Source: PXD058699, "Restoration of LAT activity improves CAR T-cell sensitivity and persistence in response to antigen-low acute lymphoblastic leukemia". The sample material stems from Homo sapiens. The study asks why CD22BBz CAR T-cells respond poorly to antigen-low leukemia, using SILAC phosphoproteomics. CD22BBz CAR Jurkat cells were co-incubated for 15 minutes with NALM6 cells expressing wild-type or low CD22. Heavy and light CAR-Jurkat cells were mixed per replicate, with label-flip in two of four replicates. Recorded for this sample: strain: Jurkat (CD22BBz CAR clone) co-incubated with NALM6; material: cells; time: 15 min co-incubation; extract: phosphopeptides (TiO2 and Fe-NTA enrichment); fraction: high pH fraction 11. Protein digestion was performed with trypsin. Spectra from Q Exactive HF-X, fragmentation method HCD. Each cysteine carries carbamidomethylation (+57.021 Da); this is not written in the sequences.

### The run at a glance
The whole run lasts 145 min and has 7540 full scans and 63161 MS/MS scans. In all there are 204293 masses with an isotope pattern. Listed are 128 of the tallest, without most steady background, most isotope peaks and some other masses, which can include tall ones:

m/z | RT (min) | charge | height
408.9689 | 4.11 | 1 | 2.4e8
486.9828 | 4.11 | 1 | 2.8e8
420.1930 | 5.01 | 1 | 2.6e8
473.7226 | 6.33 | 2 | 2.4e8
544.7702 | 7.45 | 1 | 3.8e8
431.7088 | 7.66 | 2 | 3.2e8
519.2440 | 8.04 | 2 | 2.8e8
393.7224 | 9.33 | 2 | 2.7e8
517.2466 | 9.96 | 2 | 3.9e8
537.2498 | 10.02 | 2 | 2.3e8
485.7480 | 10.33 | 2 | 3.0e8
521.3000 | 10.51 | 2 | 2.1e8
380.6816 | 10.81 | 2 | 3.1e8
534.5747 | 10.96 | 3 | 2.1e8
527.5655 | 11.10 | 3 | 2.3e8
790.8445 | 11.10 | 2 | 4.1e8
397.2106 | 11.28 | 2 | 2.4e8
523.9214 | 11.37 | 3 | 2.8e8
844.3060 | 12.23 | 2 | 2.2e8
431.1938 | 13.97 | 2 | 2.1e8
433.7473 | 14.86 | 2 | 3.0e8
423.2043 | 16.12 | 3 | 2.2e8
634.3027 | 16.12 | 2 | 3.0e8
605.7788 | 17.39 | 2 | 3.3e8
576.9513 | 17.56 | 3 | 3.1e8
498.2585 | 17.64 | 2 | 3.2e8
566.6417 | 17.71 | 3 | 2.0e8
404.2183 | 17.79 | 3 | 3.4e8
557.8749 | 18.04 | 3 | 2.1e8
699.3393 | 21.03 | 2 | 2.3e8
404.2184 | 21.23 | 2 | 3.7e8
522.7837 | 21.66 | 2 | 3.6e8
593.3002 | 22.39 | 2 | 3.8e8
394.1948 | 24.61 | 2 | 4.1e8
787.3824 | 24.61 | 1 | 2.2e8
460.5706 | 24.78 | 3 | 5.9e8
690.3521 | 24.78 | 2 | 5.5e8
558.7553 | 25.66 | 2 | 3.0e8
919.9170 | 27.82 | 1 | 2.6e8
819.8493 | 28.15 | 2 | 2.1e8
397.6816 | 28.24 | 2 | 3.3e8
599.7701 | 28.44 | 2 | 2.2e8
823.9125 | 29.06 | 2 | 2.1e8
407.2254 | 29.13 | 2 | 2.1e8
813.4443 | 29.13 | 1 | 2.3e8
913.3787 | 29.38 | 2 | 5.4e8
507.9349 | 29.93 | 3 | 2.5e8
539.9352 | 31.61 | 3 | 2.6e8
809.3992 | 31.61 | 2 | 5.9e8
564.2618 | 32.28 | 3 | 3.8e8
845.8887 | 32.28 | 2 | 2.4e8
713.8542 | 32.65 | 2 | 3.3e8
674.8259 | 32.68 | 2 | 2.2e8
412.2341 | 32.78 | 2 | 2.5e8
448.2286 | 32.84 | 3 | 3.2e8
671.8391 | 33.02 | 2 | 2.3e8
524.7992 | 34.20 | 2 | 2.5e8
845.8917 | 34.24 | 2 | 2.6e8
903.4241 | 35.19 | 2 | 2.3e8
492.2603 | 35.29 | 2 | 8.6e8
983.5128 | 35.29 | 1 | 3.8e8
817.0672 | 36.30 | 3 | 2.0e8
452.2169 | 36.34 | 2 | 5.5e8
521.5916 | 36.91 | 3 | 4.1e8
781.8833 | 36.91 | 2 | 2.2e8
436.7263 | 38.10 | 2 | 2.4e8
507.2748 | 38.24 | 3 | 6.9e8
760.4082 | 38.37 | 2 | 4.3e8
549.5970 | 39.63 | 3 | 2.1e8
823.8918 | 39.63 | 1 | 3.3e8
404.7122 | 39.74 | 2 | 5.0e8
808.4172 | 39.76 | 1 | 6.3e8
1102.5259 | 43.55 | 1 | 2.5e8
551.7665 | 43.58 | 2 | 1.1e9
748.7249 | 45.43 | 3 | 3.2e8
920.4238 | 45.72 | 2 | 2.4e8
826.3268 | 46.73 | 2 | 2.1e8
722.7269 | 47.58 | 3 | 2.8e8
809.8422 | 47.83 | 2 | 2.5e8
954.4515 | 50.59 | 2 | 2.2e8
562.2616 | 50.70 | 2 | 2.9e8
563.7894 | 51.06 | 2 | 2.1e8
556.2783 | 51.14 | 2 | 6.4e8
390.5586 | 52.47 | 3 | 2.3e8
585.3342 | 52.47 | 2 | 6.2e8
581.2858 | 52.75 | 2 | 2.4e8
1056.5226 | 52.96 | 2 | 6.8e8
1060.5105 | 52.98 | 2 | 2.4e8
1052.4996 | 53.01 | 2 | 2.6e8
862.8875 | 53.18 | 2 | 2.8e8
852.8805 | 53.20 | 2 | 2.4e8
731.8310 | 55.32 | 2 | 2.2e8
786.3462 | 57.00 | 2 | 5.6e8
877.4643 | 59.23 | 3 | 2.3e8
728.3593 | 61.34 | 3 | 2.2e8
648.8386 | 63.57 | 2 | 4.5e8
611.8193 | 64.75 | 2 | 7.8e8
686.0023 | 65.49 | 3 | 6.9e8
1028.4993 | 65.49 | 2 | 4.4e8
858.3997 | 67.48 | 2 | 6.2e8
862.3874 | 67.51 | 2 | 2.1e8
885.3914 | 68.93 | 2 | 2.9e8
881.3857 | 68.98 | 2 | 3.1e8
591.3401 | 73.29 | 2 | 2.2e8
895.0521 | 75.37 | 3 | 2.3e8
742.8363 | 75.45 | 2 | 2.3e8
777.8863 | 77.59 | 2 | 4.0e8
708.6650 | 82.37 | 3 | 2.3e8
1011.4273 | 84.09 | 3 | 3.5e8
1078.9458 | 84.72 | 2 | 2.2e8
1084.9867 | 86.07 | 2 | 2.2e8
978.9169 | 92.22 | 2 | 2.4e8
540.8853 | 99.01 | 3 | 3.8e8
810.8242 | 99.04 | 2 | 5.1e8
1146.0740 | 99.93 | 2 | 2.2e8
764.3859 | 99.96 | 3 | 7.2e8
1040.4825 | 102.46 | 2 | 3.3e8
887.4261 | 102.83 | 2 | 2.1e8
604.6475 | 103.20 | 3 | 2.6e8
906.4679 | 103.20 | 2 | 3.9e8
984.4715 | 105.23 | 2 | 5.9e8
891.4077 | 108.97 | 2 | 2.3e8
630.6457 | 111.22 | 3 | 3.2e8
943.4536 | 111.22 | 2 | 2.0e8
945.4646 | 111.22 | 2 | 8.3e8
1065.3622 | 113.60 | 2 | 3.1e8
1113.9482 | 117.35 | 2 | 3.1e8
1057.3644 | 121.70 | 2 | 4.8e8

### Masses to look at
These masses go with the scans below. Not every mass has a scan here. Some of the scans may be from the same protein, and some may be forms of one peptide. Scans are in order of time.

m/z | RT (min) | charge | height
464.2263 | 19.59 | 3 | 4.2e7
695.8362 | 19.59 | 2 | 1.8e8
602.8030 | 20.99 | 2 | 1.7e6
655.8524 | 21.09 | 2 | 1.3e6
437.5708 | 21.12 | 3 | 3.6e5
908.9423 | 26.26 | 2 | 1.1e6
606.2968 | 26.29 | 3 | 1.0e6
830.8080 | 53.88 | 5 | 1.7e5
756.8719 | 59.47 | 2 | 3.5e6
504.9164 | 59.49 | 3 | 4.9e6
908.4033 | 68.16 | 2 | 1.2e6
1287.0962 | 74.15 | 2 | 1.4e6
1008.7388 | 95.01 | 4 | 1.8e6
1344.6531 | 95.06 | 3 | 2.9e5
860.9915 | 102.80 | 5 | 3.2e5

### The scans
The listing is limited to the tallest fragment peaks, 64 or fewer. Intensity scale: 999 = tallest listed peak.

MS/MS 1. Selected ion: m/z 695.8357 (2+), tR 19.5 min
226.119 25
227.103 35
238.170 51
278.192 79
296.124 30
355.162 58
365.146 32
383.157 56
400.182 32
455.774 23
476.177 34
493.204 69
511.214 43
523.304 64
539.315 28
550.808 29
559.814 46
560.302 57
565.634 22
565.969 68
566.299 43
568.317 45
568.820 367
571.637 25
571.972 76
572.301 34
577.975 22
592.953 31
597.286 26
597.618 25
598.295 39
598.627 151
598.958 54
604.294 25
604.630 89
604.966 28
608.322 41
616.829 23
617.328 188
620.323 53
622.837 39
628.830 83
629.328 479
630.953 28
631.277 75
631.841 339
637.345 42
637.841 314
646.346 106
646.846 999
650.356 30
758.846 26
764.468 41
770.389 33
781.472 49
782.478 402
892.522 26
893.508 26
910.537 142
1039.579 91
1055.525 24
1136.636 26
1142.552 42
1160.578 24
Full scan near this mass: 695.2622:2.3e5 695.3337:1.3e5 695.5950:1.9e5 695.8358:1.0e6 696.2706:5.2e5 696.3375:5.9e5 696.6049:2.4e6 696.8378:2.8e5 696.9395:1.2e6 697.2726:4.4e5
Fragment annotation: 238.170 [y2]; 523.304 [y5]; 782.478 [y7]; 910.537 [y8]; 455.774 [y8(2+)]; 1039.579 [y9]; 1136.636 [y10]; 568.820 [y10(2+)]; 764.468 [y7-18]; 892.522 [y8-18]; 893.508 [y8-17]; 559.814 [y10-18(2+)]; 560.302 [y10-17(2+)]; 383.157 [b4-98]; 511.214 [b5-98]; 770.389 [b7-98]; 1055.525 [b10-98]; 1142.552 [b11-98]; 646.846 [precursor-98(2+)]; 226.119 [int. QP]; 227.103 [int. PE]; 355.162 [int. PEQ]
Putative IDs:
1. SS[Phospho]PEQPR[Label:13C(6)]PSTSK[Label:2H(4)]: 80%
2. S[Phospho]SPEQPR[Label:13C(6)]PSTSK[Label:2H(4)]: 20%
Localization is not certain.
Source protein: Protein PML (PML, P29590)

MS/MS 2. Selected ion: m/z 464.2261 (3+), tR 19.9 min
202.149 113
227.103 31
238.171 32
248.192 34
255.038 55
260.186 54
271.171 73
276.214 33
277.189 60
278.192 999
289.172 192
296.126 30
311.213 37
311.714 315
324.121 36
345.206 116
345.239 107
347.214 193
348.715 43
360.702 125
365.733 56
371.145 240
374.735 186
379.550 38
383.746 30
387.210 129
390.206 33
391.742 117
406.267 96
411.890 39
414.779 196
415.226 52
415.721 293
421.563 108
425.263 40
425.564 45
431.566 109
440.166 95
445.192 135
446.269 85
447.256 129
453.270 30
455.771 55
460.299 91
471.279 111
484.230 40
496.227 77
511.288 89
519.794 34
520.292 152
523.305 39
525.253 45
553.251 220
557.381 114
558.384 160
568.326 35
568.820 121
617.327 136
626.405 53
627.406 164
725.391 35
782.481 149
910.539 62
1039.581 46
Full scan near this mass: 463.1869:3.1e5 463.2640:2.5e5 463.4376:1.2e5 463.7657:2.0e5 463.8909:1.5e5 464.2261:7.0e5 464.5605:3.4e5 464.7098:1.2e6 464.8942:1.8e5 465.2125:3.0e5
Fragment annotation: 238.171 [y2]; 523.305 [y5]; 782.481 [y7]; 391.742 [y7(2+)]; 910.539 [y8]; 455.771 [y8(2+)]; 1039.581 [y9]; 520.292 [y9(2+)]; 568.820 [y10(2+)]; 379.550 [y10(3+)]; 255.038 [b2]; 447.256 [y8-17(2+)]; 511.288 [y9-18(2+)]; 431.566 [precursor-98(3+)]
Putative IDs:
1. SS[Phospho]PEQPR[Label:13C(6)]PSTSK[Label:2H(4)]: 65%
2. S[Phospho]SPEQPR[Label:13C(6)]PSTSK[Label:2H(4)]: 35%
Localization is not certain.
Source protein: Protein PML (PML, P29590)

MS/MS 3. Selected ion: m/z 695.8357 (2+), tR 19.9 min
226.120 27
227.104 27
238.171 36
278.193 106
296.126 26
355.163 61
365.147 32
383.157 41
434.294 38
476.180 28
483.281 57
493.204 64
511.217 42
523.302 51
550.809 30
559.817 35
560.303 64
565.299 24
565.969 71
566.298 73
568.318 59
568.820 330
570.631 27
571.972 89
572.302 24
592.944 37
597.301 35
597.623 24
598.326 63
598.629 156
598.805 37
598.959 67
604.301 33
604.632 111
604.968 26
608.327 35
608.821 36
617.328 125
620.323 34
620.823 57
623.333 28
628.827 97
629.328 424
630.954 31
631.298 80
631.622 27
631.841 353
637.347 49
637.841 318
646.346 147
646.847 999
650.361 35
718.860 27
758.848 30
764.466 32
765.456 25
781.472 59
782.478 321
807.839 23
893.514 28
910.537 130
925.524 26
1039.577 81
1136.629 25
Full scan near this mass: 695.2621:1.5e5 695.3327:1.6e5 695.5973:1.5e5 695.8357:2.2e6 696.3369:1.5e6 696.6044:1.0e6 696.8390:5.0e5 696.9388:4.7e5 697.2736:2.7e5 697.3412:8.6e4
Fragment annotation: 238.171 [y2]; 523.302 [y5]; 782.478 [y7]; 910.537 [y8]; 1039.577 [y9]; 1136.629 [y10]; 568.820 [y10(2+)]; 764.466 [y7-18]; 765.456 [y7-17]; 893.514 [y8-17]; 559.817 [y10-18(2+)]; 560.303 [y10-17(2+)]; 383.157 [b4-98]; 511.217 [b5-98]; 646.847 [precursor-98(2+)]; 355.163 [int. PEQ]
Putative IDs:
1. SS[Phospho]PEQPR[Label:13C(6)]PSTSK[Label:2H(4)]: 60%
2. S[Phospho]SPEQPR[Label:13C(6)]PSTSK[Label:2H(4)]: 40%
Localization is not certain.
Source protein: Protein PML (PML, P29590)

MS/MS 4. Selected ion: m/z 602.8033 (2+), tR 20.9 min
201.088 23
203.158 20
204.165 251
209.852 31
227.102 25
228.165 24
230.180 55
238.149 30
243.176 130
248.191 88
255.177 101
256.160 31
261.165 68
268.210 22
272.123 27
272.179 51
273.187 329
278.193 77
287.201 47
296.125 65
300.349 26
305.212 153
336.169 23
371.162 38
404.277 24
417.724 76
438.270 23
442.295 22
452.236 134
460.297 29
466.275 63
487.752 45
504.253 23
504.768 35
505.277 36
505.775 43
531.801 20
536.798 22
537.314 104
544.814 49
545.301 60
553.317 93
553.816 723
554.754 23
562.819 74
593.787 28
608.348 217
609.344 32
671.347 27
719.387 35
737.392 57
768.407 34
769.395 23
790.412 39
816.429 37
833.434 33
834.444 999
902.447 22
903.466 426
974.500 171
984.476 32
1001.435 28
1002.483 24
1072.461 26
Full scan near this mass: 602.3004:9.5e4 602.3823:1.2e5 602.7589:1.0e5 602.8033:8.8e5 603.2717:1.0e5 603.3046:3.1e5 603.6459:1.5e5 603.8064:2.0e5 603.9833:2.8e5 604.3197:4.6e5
Fragment annotation: 278.193 [y2]; 466.275 [y4]; 537.314 [y5]; 608.348 [y6]; 737.392 [y7]; 834.444 [y8]; 417.724 [y8(2+)]; 1001.435 [y9]; 1072.461 [y10]; 204.165 [b2]; 371.162 [b3]; 261.165 [y2-17]; 719.387 [y7-18]; 816.429 [y8-18]; 903.466 [y9-98]; 452.236 [y9-98(2+)]; 974.500 [y10-98]; 487.752 [y10-98(2+)]; 273.187 [b3-98]; 553.816 [precursor-98(2+)]; 593.787 [precursor-18(2+)]; 201.088 [int. EA]; 227.102 [int. PE]; 272.123 [int. EAA]
Putative IDs:
1. K[Label:2H(4)]AS[Phospho]PEAASTPR[Label:13C(6)]: 99%
Source protein: Protein PML (PML, P29590)

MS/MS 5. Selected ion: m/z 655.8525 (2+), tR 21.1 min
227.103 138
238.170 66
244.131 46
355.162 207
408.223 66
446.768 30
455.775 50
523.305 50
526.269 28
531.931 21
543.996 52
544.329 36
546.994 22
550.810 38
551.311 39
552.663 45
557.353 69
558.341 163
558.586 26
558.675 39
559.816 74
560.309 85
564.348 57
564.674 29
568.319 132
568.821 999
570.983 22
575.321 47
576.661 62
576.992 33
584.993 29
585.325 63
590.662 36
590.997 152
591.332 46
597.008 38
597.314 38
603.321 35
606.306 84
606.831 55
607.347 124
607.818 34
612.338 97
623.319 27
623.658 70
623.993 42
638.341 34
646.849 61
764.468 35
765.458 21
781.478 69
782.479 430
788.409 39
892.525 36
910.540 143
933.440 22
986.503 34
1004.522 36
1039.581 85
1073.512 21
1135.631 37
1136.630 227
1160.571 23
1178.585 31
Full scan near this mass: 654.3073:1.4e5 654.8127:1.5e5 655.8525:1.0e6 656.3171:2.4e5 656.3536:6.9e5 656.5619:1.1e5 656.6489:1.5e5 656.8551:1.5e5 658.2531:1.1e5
Fragment annotation: 238.170 [y2]; 523.305 [y5]; 782.479 [y7]; 910.540 [y8]; 455.775 [y8(2+)]; 1039.581 [y9]; 1136.630 [y10]; 568.821 [y10(2+)]; 612.338 [y11(2+)]; 788.409 [b7]; 1160.571 [b11]; 764.468 [y7-18]; 765.458 [y7-17]; 892.525 [y8-18]; 446.768 [y8-18(2+)]; 559.816 [y10-18(2+)]; 560.309 [y10-17(2+)]; 244.131 [a3]; 646.849 [precursor-18(2+)]; 227.103 [int. PE]; 355.162 [int. PEQ]
Putative IDs:
1. SSPEQPR[Label:13C(6)]PSTSK[Label:2H(4)]: 99%
Source protein: Protein PML (PML, P29590)

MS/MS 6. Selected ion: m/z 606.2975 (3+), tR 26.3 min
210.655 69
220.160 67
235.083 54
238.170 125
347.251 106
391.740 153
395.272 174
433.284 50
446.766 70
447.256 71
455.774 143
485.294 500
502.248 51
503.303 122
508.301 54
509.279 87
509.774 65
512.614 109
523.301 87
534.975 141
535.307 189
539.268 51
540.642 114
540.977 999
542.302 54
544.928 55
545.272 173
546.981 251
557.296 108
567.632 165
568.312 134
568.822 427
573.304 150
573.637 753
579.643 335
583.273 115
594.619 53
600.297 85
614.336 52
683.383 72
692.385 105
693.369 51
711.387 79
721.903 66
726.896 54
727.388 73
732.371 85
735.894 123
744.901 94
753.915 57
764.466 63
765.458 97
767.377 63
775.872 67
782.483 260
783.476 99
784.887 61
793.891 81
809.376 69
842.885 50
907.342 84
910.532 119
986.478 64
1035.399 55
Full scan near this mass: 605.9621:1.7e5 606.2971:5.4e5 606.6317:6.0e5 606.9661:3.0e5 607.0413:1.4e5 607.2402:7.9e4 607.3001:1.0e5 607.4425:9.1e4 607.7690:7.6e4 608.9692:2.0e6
Relative to scan 5, the neutral mass is about 506.18 Da heavier. The peaks in common include scan 5's y2, y5, y7, y8, y8(2+) and y10(2+).
Fragment annotation: 238.170 [y2]; 523.301 [y5]; 782.483 [y7]; 391.740 [y7(2+)]; 910.532 [y8]; 455.774 [y8(2+)]; 568.822 [y10(2+)]; 347.251 [b3]; 907.342 [b7]; 1035.399 [b8]; 220.160 [y2-18]; 764.466 [y7-18]; 765.458 [y7-17]; 446.766 [y8-18(2+)]; 447.256 [y8-17(2+)]; 583.273 [b5-98]; 809.376 [b7-98]; 784.887 [b14-98(2+)]; 573.637 [precursor-98(3+)]; 600.297 [precursor-18(3+)]; 485.294 [int. QPR[Label:13C(6)]P]; 614.336 [int. PEQPR[Label:13C(6)]]; 711.387 [int. PEQPR[Label:13C(6)]P]
Putative IDs:
1. LAR[Label:13C(6)]S[Phospho]S[Phospho]PEQPR[Label:13C(6)]PSTSK[Label:2H(4)]: 99%
Source protein: Protein PML (PML, P29590)

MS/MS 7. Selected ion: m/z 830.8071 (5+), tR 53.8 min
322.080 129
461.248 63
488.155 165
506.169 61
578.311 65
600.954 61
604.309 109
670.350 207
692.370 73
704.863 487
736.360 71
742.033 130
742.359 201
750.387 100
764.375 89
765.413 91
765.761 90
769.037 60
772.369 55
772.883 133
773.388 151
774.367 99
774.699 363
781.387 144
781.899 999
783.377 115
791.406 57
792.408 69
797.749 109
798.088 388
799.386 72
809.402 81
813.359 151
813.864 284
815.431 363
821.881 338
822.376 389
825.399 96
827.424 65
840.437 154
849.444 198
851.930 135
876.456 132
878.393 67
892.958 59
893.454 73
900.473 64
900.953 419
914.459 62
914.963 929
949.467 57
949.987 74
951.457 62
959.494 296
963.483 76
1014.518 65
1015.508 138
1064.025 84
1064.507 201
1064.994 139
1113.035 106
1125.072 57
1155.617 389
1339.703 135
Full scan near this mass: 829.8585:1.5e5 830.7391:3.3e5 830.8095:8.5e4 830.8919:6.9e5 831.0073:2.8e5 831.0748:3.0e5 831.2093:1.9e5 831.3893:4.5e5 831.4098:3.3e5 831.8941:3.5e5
Fragment annotation: 692.370 [y6]; 876.456 [y8]; 600.954 [y16(3+)]; 951.457 [y17(2+)]; 1064.507 [y19(2+)]; 1113.035 [y20(2+)]; 742.359 [y20(3+)]; 774.699 [y21(3+)]; 750.387 [b13(2+)]; 849.444 [b15(2+)]; 914.963 [b16(2+)]; 963.483 [b17(2+)]; 1125.072 [b20(2+)]; 851.930 [y16-98(2+)]; 1015.508 [y19-98(2+)]; 1064.025 [y20-98(2+)]; 840.437 [b15-18(2+)]
Putative IDs:
1. SPR[Label:13C(6)]PQQDPAR[Label:13C(6)]PQEPTMPPPETPSEGR[Label:13C(6)]QPS[Phospho]PSPSPTER[Label:13C(6)]: 55%
2. SPR[Label:13C(6)]PQQDPAR[Label:13C(6)]PQEPTMPPPETPS[Phospho]EGR[Label:13C(6)]QPSPSPSPTER[Label:13C(6)]: 25%
3. SPR[Label:13C(6)]PQQDPAR[Label:13C(6)]PQEPTMPPPET[Phospho]PSEGR[Label:13C(6)]QPSPSPSPTER[Label:13C(6)]: 5%
Localization is not certain.
Source protein: Protein PML (PML, P29590)

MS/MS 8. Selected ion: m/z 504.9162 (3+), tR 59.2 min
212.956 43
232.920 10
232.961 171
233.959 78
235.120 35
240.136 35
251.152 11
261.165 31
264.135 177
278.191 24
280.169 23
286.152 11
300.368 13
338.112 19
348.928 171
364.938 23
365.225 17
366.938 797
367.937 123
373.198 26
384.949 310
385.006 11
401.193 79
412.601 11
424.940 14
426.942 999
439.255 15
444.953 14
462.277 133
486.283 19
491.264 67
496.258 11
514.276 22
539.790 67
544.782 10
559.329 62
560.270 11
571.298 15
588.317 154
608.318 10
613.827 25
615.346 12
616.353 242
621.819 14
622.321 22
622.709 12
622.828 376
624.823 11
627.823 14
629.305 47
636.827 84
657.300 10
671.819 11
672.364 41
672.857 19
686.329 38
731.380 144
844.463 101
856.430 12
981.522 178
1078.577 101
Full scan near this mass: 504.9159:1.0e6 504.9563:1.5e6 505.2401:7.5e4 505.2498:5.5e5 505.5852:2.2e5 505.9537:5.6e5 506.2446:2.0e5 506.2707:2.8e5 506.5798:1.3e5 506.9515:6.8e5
Fragment annotation: 278.191 [y2]; 365.225 [y3]; 462.277 [y4]; 559.329 [y5]; 280.169 [y5(2+)]; 616.353 [y6]; 731.380 [y7]; 844.463 [y8]; 981.522 [y9]; 491.264 [y9(2+)]; 1078.577 [y10]; 539.790 [y10(2+)]; 588.317 [y11(2+)]; 671.819 [y12(2+)]; 338.112 [b3]; 261.165 [y2-17]; 622.828 [y12-98(2+)]; 672.364 [y13-98(2+)]; 240.136 [b3-98]; 571.298 [b6-98]; 286.152 [b6-98(2+)]; 856.430 [b9-98]
Putative IDs:
1. AVS[Phospho]PPHLDGPPSPR[Label:13C(6)]: 99%
Source protein: Protein PML (PML, P29590)

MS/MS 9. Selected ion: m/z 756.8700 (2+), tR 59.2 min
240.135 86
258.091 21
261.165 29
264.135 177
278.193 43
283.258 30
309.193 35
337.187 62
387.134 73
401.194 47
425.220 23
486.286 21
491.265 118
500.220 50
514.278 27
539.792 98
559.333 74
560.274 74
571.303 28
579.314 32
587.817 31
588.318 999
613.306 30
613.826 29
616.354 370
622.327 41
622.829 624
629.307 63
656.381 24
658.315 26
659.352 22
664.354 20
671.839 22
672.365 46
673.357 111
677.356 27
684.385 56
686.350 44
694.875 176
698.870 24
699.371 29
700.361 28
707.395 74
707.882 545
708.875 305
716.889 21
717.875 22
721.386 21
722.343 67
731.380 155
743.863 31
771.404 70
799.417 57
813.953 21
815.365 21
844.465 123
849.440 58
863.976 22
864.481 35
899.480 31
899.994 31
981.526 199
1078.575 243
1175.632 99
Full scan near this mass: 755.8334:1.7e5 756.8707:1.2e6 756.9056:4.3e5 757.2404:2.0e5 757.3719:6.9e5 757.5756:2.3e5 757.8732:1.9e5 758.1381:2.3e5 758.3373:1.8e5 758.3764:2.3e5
The same neutral mass as scan 8, in a different charge state and at about the same time. Recurring here: scan 8's y6, y7, y8, y9, y9(2+), y10, y10(2+) and y11(2+).
Fragment annotation: 278.193 [y2]; 559.333 [y5]; 616.354 [y6]; 731.380 [y7]; 844.465 [y8]; 981.526 [y9]; 491.265 [y9(2+)]; 1078.575 [y10]; 539.792 [y10(2+)]; 1175.632 [y11]; 588.318 [y11(2+)]; 261.165 [y2-17]; 579.314 [y11-18(2+)]; 622.829 [y12-98(2+)]; 672.365 [y13-98(2+)]; 240.135 [b3-98]; 337.187 [b4-98]; 571.303 [b6-98]; 684.385 [b7-98]; 799.417 [b8-98]; 707.882 [precursor-98(2+)]
Putative IDs:
1. AVS[Phospho]PPHLDGPPSPR[Label:13C(6)]: 99%
Source protein: Protein PML (PML, P29590)

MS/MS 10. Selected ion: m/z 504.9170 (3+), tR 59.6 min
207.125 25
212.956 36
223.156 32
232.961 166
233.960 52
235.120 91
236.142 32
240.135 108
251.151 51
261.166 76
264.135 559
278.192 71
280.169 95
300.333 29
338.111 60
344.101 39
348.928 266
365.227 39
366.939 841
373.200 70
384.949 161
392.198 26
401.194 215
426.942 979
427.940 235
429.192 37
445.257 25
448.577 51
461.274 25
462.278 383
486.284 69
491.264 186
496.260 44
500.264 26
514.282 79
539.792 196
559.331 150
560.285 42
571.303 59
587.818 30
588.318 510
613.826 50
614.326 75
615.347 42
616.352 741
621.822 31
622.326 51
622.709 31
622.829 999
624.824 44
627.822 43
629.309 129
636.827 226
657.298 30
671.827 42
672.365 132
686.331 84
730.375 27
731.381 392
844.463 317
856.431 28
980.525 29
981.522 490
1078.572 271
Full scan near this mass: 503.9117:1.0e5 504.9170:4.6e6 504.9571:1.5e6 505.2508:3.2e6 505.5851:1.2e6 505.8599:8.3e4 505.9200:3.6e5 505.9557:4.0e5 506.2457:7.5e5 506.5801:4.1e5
The same precursor as scan 8 and at about the same time. Recurring here: that scan's y6, y7, y8, y9, y9(2+), y10, y10(2+) and y11(2+).
Fragment annotation: 278.192 [y2]; 365.227 [y3]; 462.278 [y4]; 559.331 [y5]; 280.169 [y5(2+)]; 616.352 [y6]; 731.381 [y7]; 844.463 [y8]; 981.522 [y9]; 491.264 [y9(2+)]; 1078.572 [y10]; 539.792 [y10(2+)]; 588.318 [y11(2+)]; 338.111 [b3]; 261.166 [y2-17]; 622.829 [y12-98(2+)]; 672.365 [y13-98(2+)]; 240.135 [b3-98]; 571.303 [b6-98]; 856.431 [b9-98]; 207.125 [int. PH-28]; 223.156 [int. HL-28]; 235.120 [int. PH]; 251.151 [int. HL]; 445.257 [int. PPHL]; 560.285 [int. PPHLD]
Putative IDs:
1. AVS[Phospho]PPHLDGPPSPR[Label:13C(6)]: 99%
Source protein: Protein PML (PML, P29590)

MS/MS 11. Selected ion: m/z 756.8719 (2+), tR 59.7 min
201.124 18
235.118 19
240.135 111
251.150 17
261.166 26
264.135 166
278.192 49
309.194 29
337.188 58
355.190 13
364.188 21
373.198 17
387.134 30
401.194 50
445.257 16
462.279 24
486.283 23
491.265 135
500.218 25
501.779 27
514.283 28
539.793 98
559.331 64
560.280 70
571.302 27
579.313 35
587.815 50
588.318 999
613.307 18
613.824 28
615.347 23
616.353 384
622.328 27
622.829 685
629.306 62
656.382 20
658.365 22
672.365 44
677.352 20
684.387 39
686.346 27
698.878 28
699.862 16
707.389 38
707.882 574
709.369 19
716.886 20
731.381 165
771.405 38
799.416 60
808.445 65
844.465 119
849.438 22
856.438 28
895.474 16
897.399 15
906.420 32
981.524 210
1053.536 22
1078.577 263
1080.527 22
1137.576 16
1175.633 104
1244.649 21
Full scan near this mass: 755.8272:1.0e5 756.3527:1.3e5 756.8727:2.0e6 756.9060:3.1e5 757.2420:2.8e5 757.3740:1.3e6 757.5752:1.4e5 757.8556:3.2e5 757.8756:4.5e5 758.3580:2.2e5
Same neutral mass as scan 10, at another charge and at about the same time. The peaks in common include scan 10's y6, y7, y8, y9, y9(2+), y10, y10(2+) and y11(2+).
Fragment annotation: 278.192 [y2]; 462.279 [y4]; 559.331 [y5]; 616.353 [y6]; 731.381 [y7]; 844.465 [y8]; 981.524 [y9]; 491.265 [y9(2+)]; 1078.577 [y10]; 539.793 [y10(2+)]; 1175.633 [y11]; 588.318 [y11(2+)]; 261.166 [y2-17]; 579.313 [y11-18(2+)]; 1244.649 [y12-98]; 622.829 [y12-98(2+)]; 672.365 [y13-98(2+)]; 240.135 [b3-98]; 337.188 [b4-98]; 571.302 [b6-98]; 684.387 [b7-98]; 799.416 [b8-98]; 856.438 [b9-98]; 1137.576 [b12-98]; 707.882 [precursor-98(2+)]; 235.118 [int. PH]; 251.150 [int. HL]; 445.257 [int. PPHL]
Putative IDs:
1. AVS[Phospho]PPHLDGPPSPR[Label:13C(6)]: 99%
Source protein: Protein PML (PML, P29590)

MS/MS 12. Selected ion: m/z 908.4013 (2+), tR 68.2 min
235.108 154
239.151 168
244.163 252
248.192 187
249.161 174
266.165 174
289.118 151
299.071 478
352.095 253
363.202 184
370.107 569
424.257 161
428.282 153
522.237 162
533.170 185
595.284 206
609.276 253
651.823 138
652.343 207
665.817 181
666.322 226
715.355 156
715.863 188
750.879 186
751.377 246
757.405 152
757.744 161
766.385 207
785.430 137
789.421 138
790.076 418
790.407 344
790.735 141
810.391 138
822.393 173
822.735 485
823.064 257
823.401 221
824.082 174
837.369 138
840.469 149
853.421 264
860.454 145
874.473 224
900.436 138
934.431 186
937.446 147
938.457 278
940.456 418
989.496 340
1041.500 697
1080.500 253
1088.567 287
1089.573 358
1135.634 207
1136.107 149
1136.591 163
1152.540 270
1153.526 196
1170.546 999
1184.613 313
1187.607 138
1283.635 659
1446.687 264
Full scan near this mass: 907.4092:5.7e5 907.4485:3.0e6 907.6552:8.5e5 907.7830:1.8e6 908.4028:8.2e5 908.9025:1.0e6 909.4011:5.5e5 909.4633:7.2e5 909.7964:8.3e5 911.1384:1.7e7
Fragment annotation: 424.257 [y4]; 652.343 [y6]; 766.385 [y7]; 853.421 [y8]; 940.456 [y9]
Putative IDs:
1. NDPSYS[Phospho]K[Label:2H(4)]SSNNNGSVR[Label:13C(6)]: 35%
2. NDPSY[Phospho]SK[Label:2H(4)]SSNNNGSVR[Label:13C(6)]: 15%
3. NDPS[Phospho]YSK[Label:2H(4)]SSNNNGSVR[Label:13C(6)]: 15%
4. NDPSYSK[Label:2H(4)]S[Phospho]SNNNGSVR[Label:13C(6)]: 5%
Localization is not certain.
Source protein: Chondroitin sulfate synthase 1 (CHSY1, Q86X52), if the peptide is right

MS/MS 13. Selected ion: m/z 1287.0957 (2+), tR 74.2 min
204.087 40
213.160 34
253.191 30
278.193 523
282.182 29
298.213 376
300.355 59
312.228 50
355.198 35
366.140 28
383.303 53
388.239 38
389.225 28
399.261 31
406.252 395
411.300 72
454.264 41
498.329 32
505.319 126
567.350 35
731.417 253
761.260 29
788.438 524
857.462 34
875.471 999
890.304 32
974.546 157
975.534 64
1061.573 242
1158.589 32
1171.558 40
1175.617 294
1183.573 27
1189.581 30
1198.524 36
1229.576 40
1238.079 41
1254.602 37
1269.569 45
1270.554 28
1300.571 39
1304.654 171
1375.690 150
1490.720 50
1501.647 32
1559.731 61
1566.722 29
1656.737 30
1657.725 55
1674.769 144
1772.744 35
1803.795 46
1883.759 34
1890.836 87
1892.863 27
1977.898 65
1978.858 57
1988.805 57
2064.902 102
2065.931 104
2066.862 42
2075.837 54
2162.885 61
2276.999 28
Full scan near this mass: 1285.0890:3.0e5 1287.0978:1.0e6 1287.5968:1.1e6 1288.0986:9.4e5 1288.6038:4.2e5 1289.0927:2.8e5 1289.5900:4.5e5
Fragment annotation: 278.193 [y2]; 406.252 [y3]; 505.319 [y4]; 731.417 [y6]; 788.438 [y7]; 875.471 [y8]; 974.546 [y9]; 1061.573 [y10]; 1175.617 [y11]; 1304.654 [y12]; 1375.690 [y13]; 1490.720 [y14]; 1657.725 [y15]; 1772.744 [y16]; 1988.805 [y18]; 2075.837 [y19]; 2162.885 [y20]; 298.213 [b3]; 411.300 [b4]; 498.329 [b5]; 388.239 [y3-18]; 389.225 [y3-17]; 857.462 [y8-18]; 1158.589 [y11-17]; 1559.731 [y15-98]; 1674.769 [y16-98]; 1803.795 [y17-98]; 1883.759 [y17-18]; 1890.836 [y18-98]; 1977.898 [y19-98]; 2064.902 [y20-98]; 567.350 [b6-18]; 1171.558 [b12-98]; 383.303 [a4]; 213.160 [int. VI]; 312.228 [int. VVI]; 399.261 [int. VVIS]
Putative IDs:
1. VVVISSSEDS[Phospho]DAENSVSGPEVQPR[Label:13C(6)]: 99%
Source protein: a variant or close relative of Protein PML (PML, P29590)

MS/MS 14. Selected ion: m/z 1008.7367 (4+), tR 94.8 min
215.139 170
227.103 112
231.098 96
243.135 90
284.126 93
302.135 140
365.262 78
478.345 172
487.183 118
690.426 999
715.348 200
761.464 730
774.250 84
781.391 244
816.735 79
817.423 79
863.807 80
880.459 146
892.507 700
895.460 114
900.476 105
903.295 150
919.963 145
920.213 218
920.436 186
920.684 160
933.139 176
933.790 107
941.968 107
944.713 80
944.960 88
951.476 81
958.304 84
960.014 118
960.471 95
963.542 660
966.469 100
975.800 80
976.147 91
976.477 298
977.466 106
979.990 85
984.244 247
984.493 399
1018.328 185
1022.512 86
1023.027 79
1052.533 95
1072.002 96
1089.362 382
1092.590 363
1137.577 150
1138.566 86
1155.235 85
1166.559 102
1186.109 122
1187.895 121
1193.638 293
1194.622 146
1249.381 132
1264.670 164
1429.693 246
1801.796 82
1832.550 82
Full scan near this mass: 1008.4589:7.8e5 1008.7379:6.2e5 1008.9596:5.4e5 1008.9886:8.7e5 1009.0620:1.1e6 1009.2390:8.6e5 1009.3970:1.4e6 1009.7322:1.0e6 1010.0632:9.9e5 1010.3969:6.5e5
Fragment annotation: 781.391 [y9]; 880.459 [y10]; 1429.693 [y15]; 715.348 [y15(2+)]; 1137.577 [y23(2+)]; 1186.109 [y24(2+)]; 933.139 [y27(3+)]; 817.423 [b8]; 984.244 [precursor-98(4+)]; 984.493 [precursor-98(4+) 13C]
Putative IDs:
1. AVSPPHLDGPPS[Phospho]PR[Label:13C(6)]S[Phospho]PVIGSEVFLPNSNHVASGAGEAGR[Label:13C(6)]: 30%
2. AVSPPHLDGPPS[Phospho]PR[Label:13C(6)]SPVIGS[Phospho]EVFLPNSNHVASGAGEAGR[Label:13C(6)]: 15%
3. AVSPPHLDGPPSPR[Label:13C(6)]S[Phospho]PVIGS[Phospho]EVFLPNSNHVASGAGEAGR[Label:13C(6)]: 5%
Localization is not certain.
Source protein: a variant or close relative of Protein PML (PML, P29590), if the peptide is right

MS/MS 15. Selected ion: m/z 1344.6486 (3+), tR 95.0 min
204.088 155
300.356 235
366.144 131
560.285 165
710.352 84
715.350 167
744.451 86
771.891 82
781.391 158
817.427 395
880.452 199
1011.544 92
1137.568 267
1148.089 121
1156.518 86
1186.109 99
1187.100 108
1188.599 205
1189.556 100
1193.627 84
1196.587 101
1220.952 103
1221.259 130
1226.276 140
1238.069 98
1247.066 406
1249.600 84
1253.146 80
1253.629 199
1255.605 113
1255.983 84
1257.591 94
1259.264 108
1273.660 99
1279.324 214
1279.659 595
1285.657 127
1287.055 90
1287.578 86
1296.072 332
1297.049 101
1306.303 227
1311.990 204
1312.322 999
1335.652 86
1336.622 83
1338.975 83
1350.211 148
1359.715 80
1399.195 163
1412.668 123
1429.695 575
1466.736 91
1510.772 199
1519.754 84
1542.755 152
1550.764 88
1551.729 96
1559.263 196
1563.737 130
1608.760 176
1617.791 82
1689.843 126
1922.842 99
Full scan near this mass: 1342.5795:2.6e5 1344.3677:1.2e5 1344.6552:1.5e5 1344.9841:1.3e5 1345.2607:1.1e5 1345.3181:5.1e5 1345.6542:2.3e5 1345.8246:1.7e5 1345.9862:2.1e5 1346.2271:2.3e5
Fragment annotation: 710.352 [y8]; 781.391 [y9]; 880.452 [y10]; 1429.695 [y15]; 715.350 [y15(2+)]; 1542.755 [y16]; 771.891 [y16(2+)]; 1689.843 [y17]; 1186.109 [y24(2+)]; 1399.195 [y27(2+)]; 817.427 [b8]; 1412.668 [y15-17]; 1350.211 [y27-98(2+)]; 1559.263 [y31-98(2+)]; 1563.737 [b15-98]; 1196.587 [b23-98(2+)]; 1253.146 [b24-98(2+)]; 1311.990 [precursor-98(3+)]; 1338.975 [precursor-17(3+)]; 560.285 [int. PPHLD]
Putative IDs:
1. AVSPPHLDGPPS[Phospho]PR[Label:13C(6)]S[Phospho]PVIGSEVFLPNSNHVASGAGEAGR[Label:13C(6)]: 80%
2. AVSPPHLDGPPS[Phospho]PR[Label:13C(6)]SPVIGS[Phospho]EVFLPNSNHVASGAGEAGR[Label:13C(6)]: 5%
Localization is not certain.
Source protein: a variant or close relative of Protein PML (PML, P29590)

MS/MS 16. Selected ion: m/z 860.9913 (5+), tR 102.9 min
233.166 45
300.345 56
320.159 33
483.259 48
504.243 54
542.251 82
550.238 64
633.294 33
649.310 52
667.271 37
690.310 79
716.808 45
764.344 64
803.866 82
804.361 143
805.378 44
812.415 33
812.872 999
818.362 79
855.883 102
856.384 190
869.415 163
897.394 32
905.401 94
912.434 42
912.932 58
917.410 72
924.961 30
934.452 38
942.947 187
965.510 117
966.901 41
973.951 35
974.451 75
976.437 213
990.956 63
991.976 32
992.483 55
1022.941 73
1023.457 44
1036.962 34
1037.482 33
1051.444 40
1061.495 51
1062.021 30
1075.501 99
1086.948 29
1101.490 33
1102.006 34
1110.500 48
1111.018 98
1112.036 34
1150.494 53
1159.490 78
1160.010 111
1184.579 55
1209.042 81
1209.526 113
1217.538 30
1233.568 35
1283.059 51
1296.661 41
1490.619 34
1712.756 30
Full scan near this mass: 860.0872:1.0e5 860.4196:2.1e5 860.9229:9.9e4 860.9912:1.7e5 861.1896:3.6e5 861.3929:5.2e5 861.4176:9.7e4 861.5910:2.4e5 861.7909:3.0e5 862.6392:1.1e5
Fragment annotation: 504.243 [y4]; 633.294 [y5]; 690.310 [y6]; 818.362 [y8]; 905.401 [y9]; 976.437 [y10]; 1075.501 [y11]; 764.344 [y15(2+)]; 812.872 [y16(2+)]; 542.251 [y16(3+)]; 869.415 [y17(2+)]; 942.947 [y18(2+)]; 992.483 [y19(2+)]; 897.394 [b8]; 1022.941 [b18(2+)]; 1159.490 [b21(2+)]; 803.866 [y16-18(2+)]; 804.361 [y16-17(2+)]; 1217.538 [b12-98]; 917.410 [b17-98(2+)]; 973.951 [b18-98(2+)]; 1110.500 [b21-98(2+)]; 1150.494 [b21-18(2+)]; 1233.568 [b23-98(2+)]; 550.238 [int. PNSNH]; 649.310 [int. PNSNHV]; 974.451 [b18-98(2+) 13C]
Putative IDs:
1. AVS[Phospho]PPHLDGPPS[Phospho]PRS[Phospho]PVIGSEVFLPNSNHVASGAGEAEER: 80%
Source protein: Protein PML (PML, P29590), if the peptide is right

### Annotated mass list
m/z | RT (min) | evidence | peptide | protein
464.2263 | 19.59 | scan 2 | SS[Phospho]PEQPR[Label:13C(6)]PSTSK[Label:2H(4)] (site uncertain) | PML
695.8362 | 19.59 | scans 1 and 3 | SS[Phospho]PEQPR[Label:13C(6)]PSTSK[Label:2H(4)] (site uncertain) | PML
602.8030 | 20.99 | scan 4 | K[Label:2H(4)]AS[Phospho]PEAASTPR[Label:13C(6)] | PML
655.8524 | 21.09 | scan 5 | SSPEQPR[Label:13C(6)]PSTSK[Label:2H(4)] | PML
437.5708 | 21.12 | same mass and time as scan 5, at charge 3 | SSPEQPR[Label:13C(6)]PSTSK[Label:2H(4)] | PML
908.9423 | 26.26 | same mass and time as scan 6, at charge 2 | LAR[Label:13C(6)]S[Phospho]S[Phospho]PEQPR[Label:13C(6)]PSTSK[Label:2H(4)] | PML
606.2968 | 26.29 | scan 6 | LAR[Label:13C(6)]S[Phospho]S[Phospho]PEQPR[Label:13C(6)]PSTSK[Label:2H(4)] | PML
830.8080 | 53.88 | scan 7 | SPR[Label:13C(6)]PQQDPAR[Label:13C(6)]PQEPTMPPPETPSEGR[Label:13C(6)]QPS[Phospho]PSPSPTER[Label:13C(6)] (site uncertain) | PML
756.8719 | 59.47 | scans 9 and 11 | AVS[Phospho]PPHLDGPPSPR[Label:13C(6)] | PML
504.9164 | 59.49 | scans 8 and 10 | AVS[Phospho]PPHLDGPPSPR[Label:13C(6)] | PML
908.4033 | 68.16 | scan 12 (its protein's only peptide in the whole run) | NDPSYS[Phospho]K[Label:2H(4)]SSNNNGSVR[Label:13C(6)] (only a guess) | CHSY1, if the peptide is right (rests on one peptide)
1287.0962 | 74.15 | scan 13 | VVVISSSEDS[Phospho]DAENSVSGPEVQPR[Label:13C(6)] | a variant or close relative of PML
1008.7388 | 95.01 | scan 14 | AVSPPHLDGPPS[Phospho]PR[Label:13C(6)]S[Phospho]PVIGSEVFLPNSNHVASGAGEAGR[Label:13C(6)] (only a guess) | a variant or close relative of PML, if the peptide is right
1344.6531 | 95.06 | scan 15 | AVSPPHLDGPPS[Phospho]PR[Label:13C(6)]S[Phospho]PVIGSEVFLPNSNHVASGAGEAGR[Label:13C(6)] (site uncertain) | a variant or close relative of PML
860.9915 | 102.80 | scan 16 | AVS[Phospho]PPHLDGPPS[Phospho]PRS[Phospho]PVIGSEVFLPNSNHVASGAGEAEER (uncertain) | PML, if the peptide is right

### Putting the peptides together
- Scans 1, 2, 3, 4, 5, 6, 7, 8, 9, 10, 11, 13 and 15: 7 peptides of Protein PML (PML, P29590) or of its close relatives. Scans 14 and 16 may belong here too.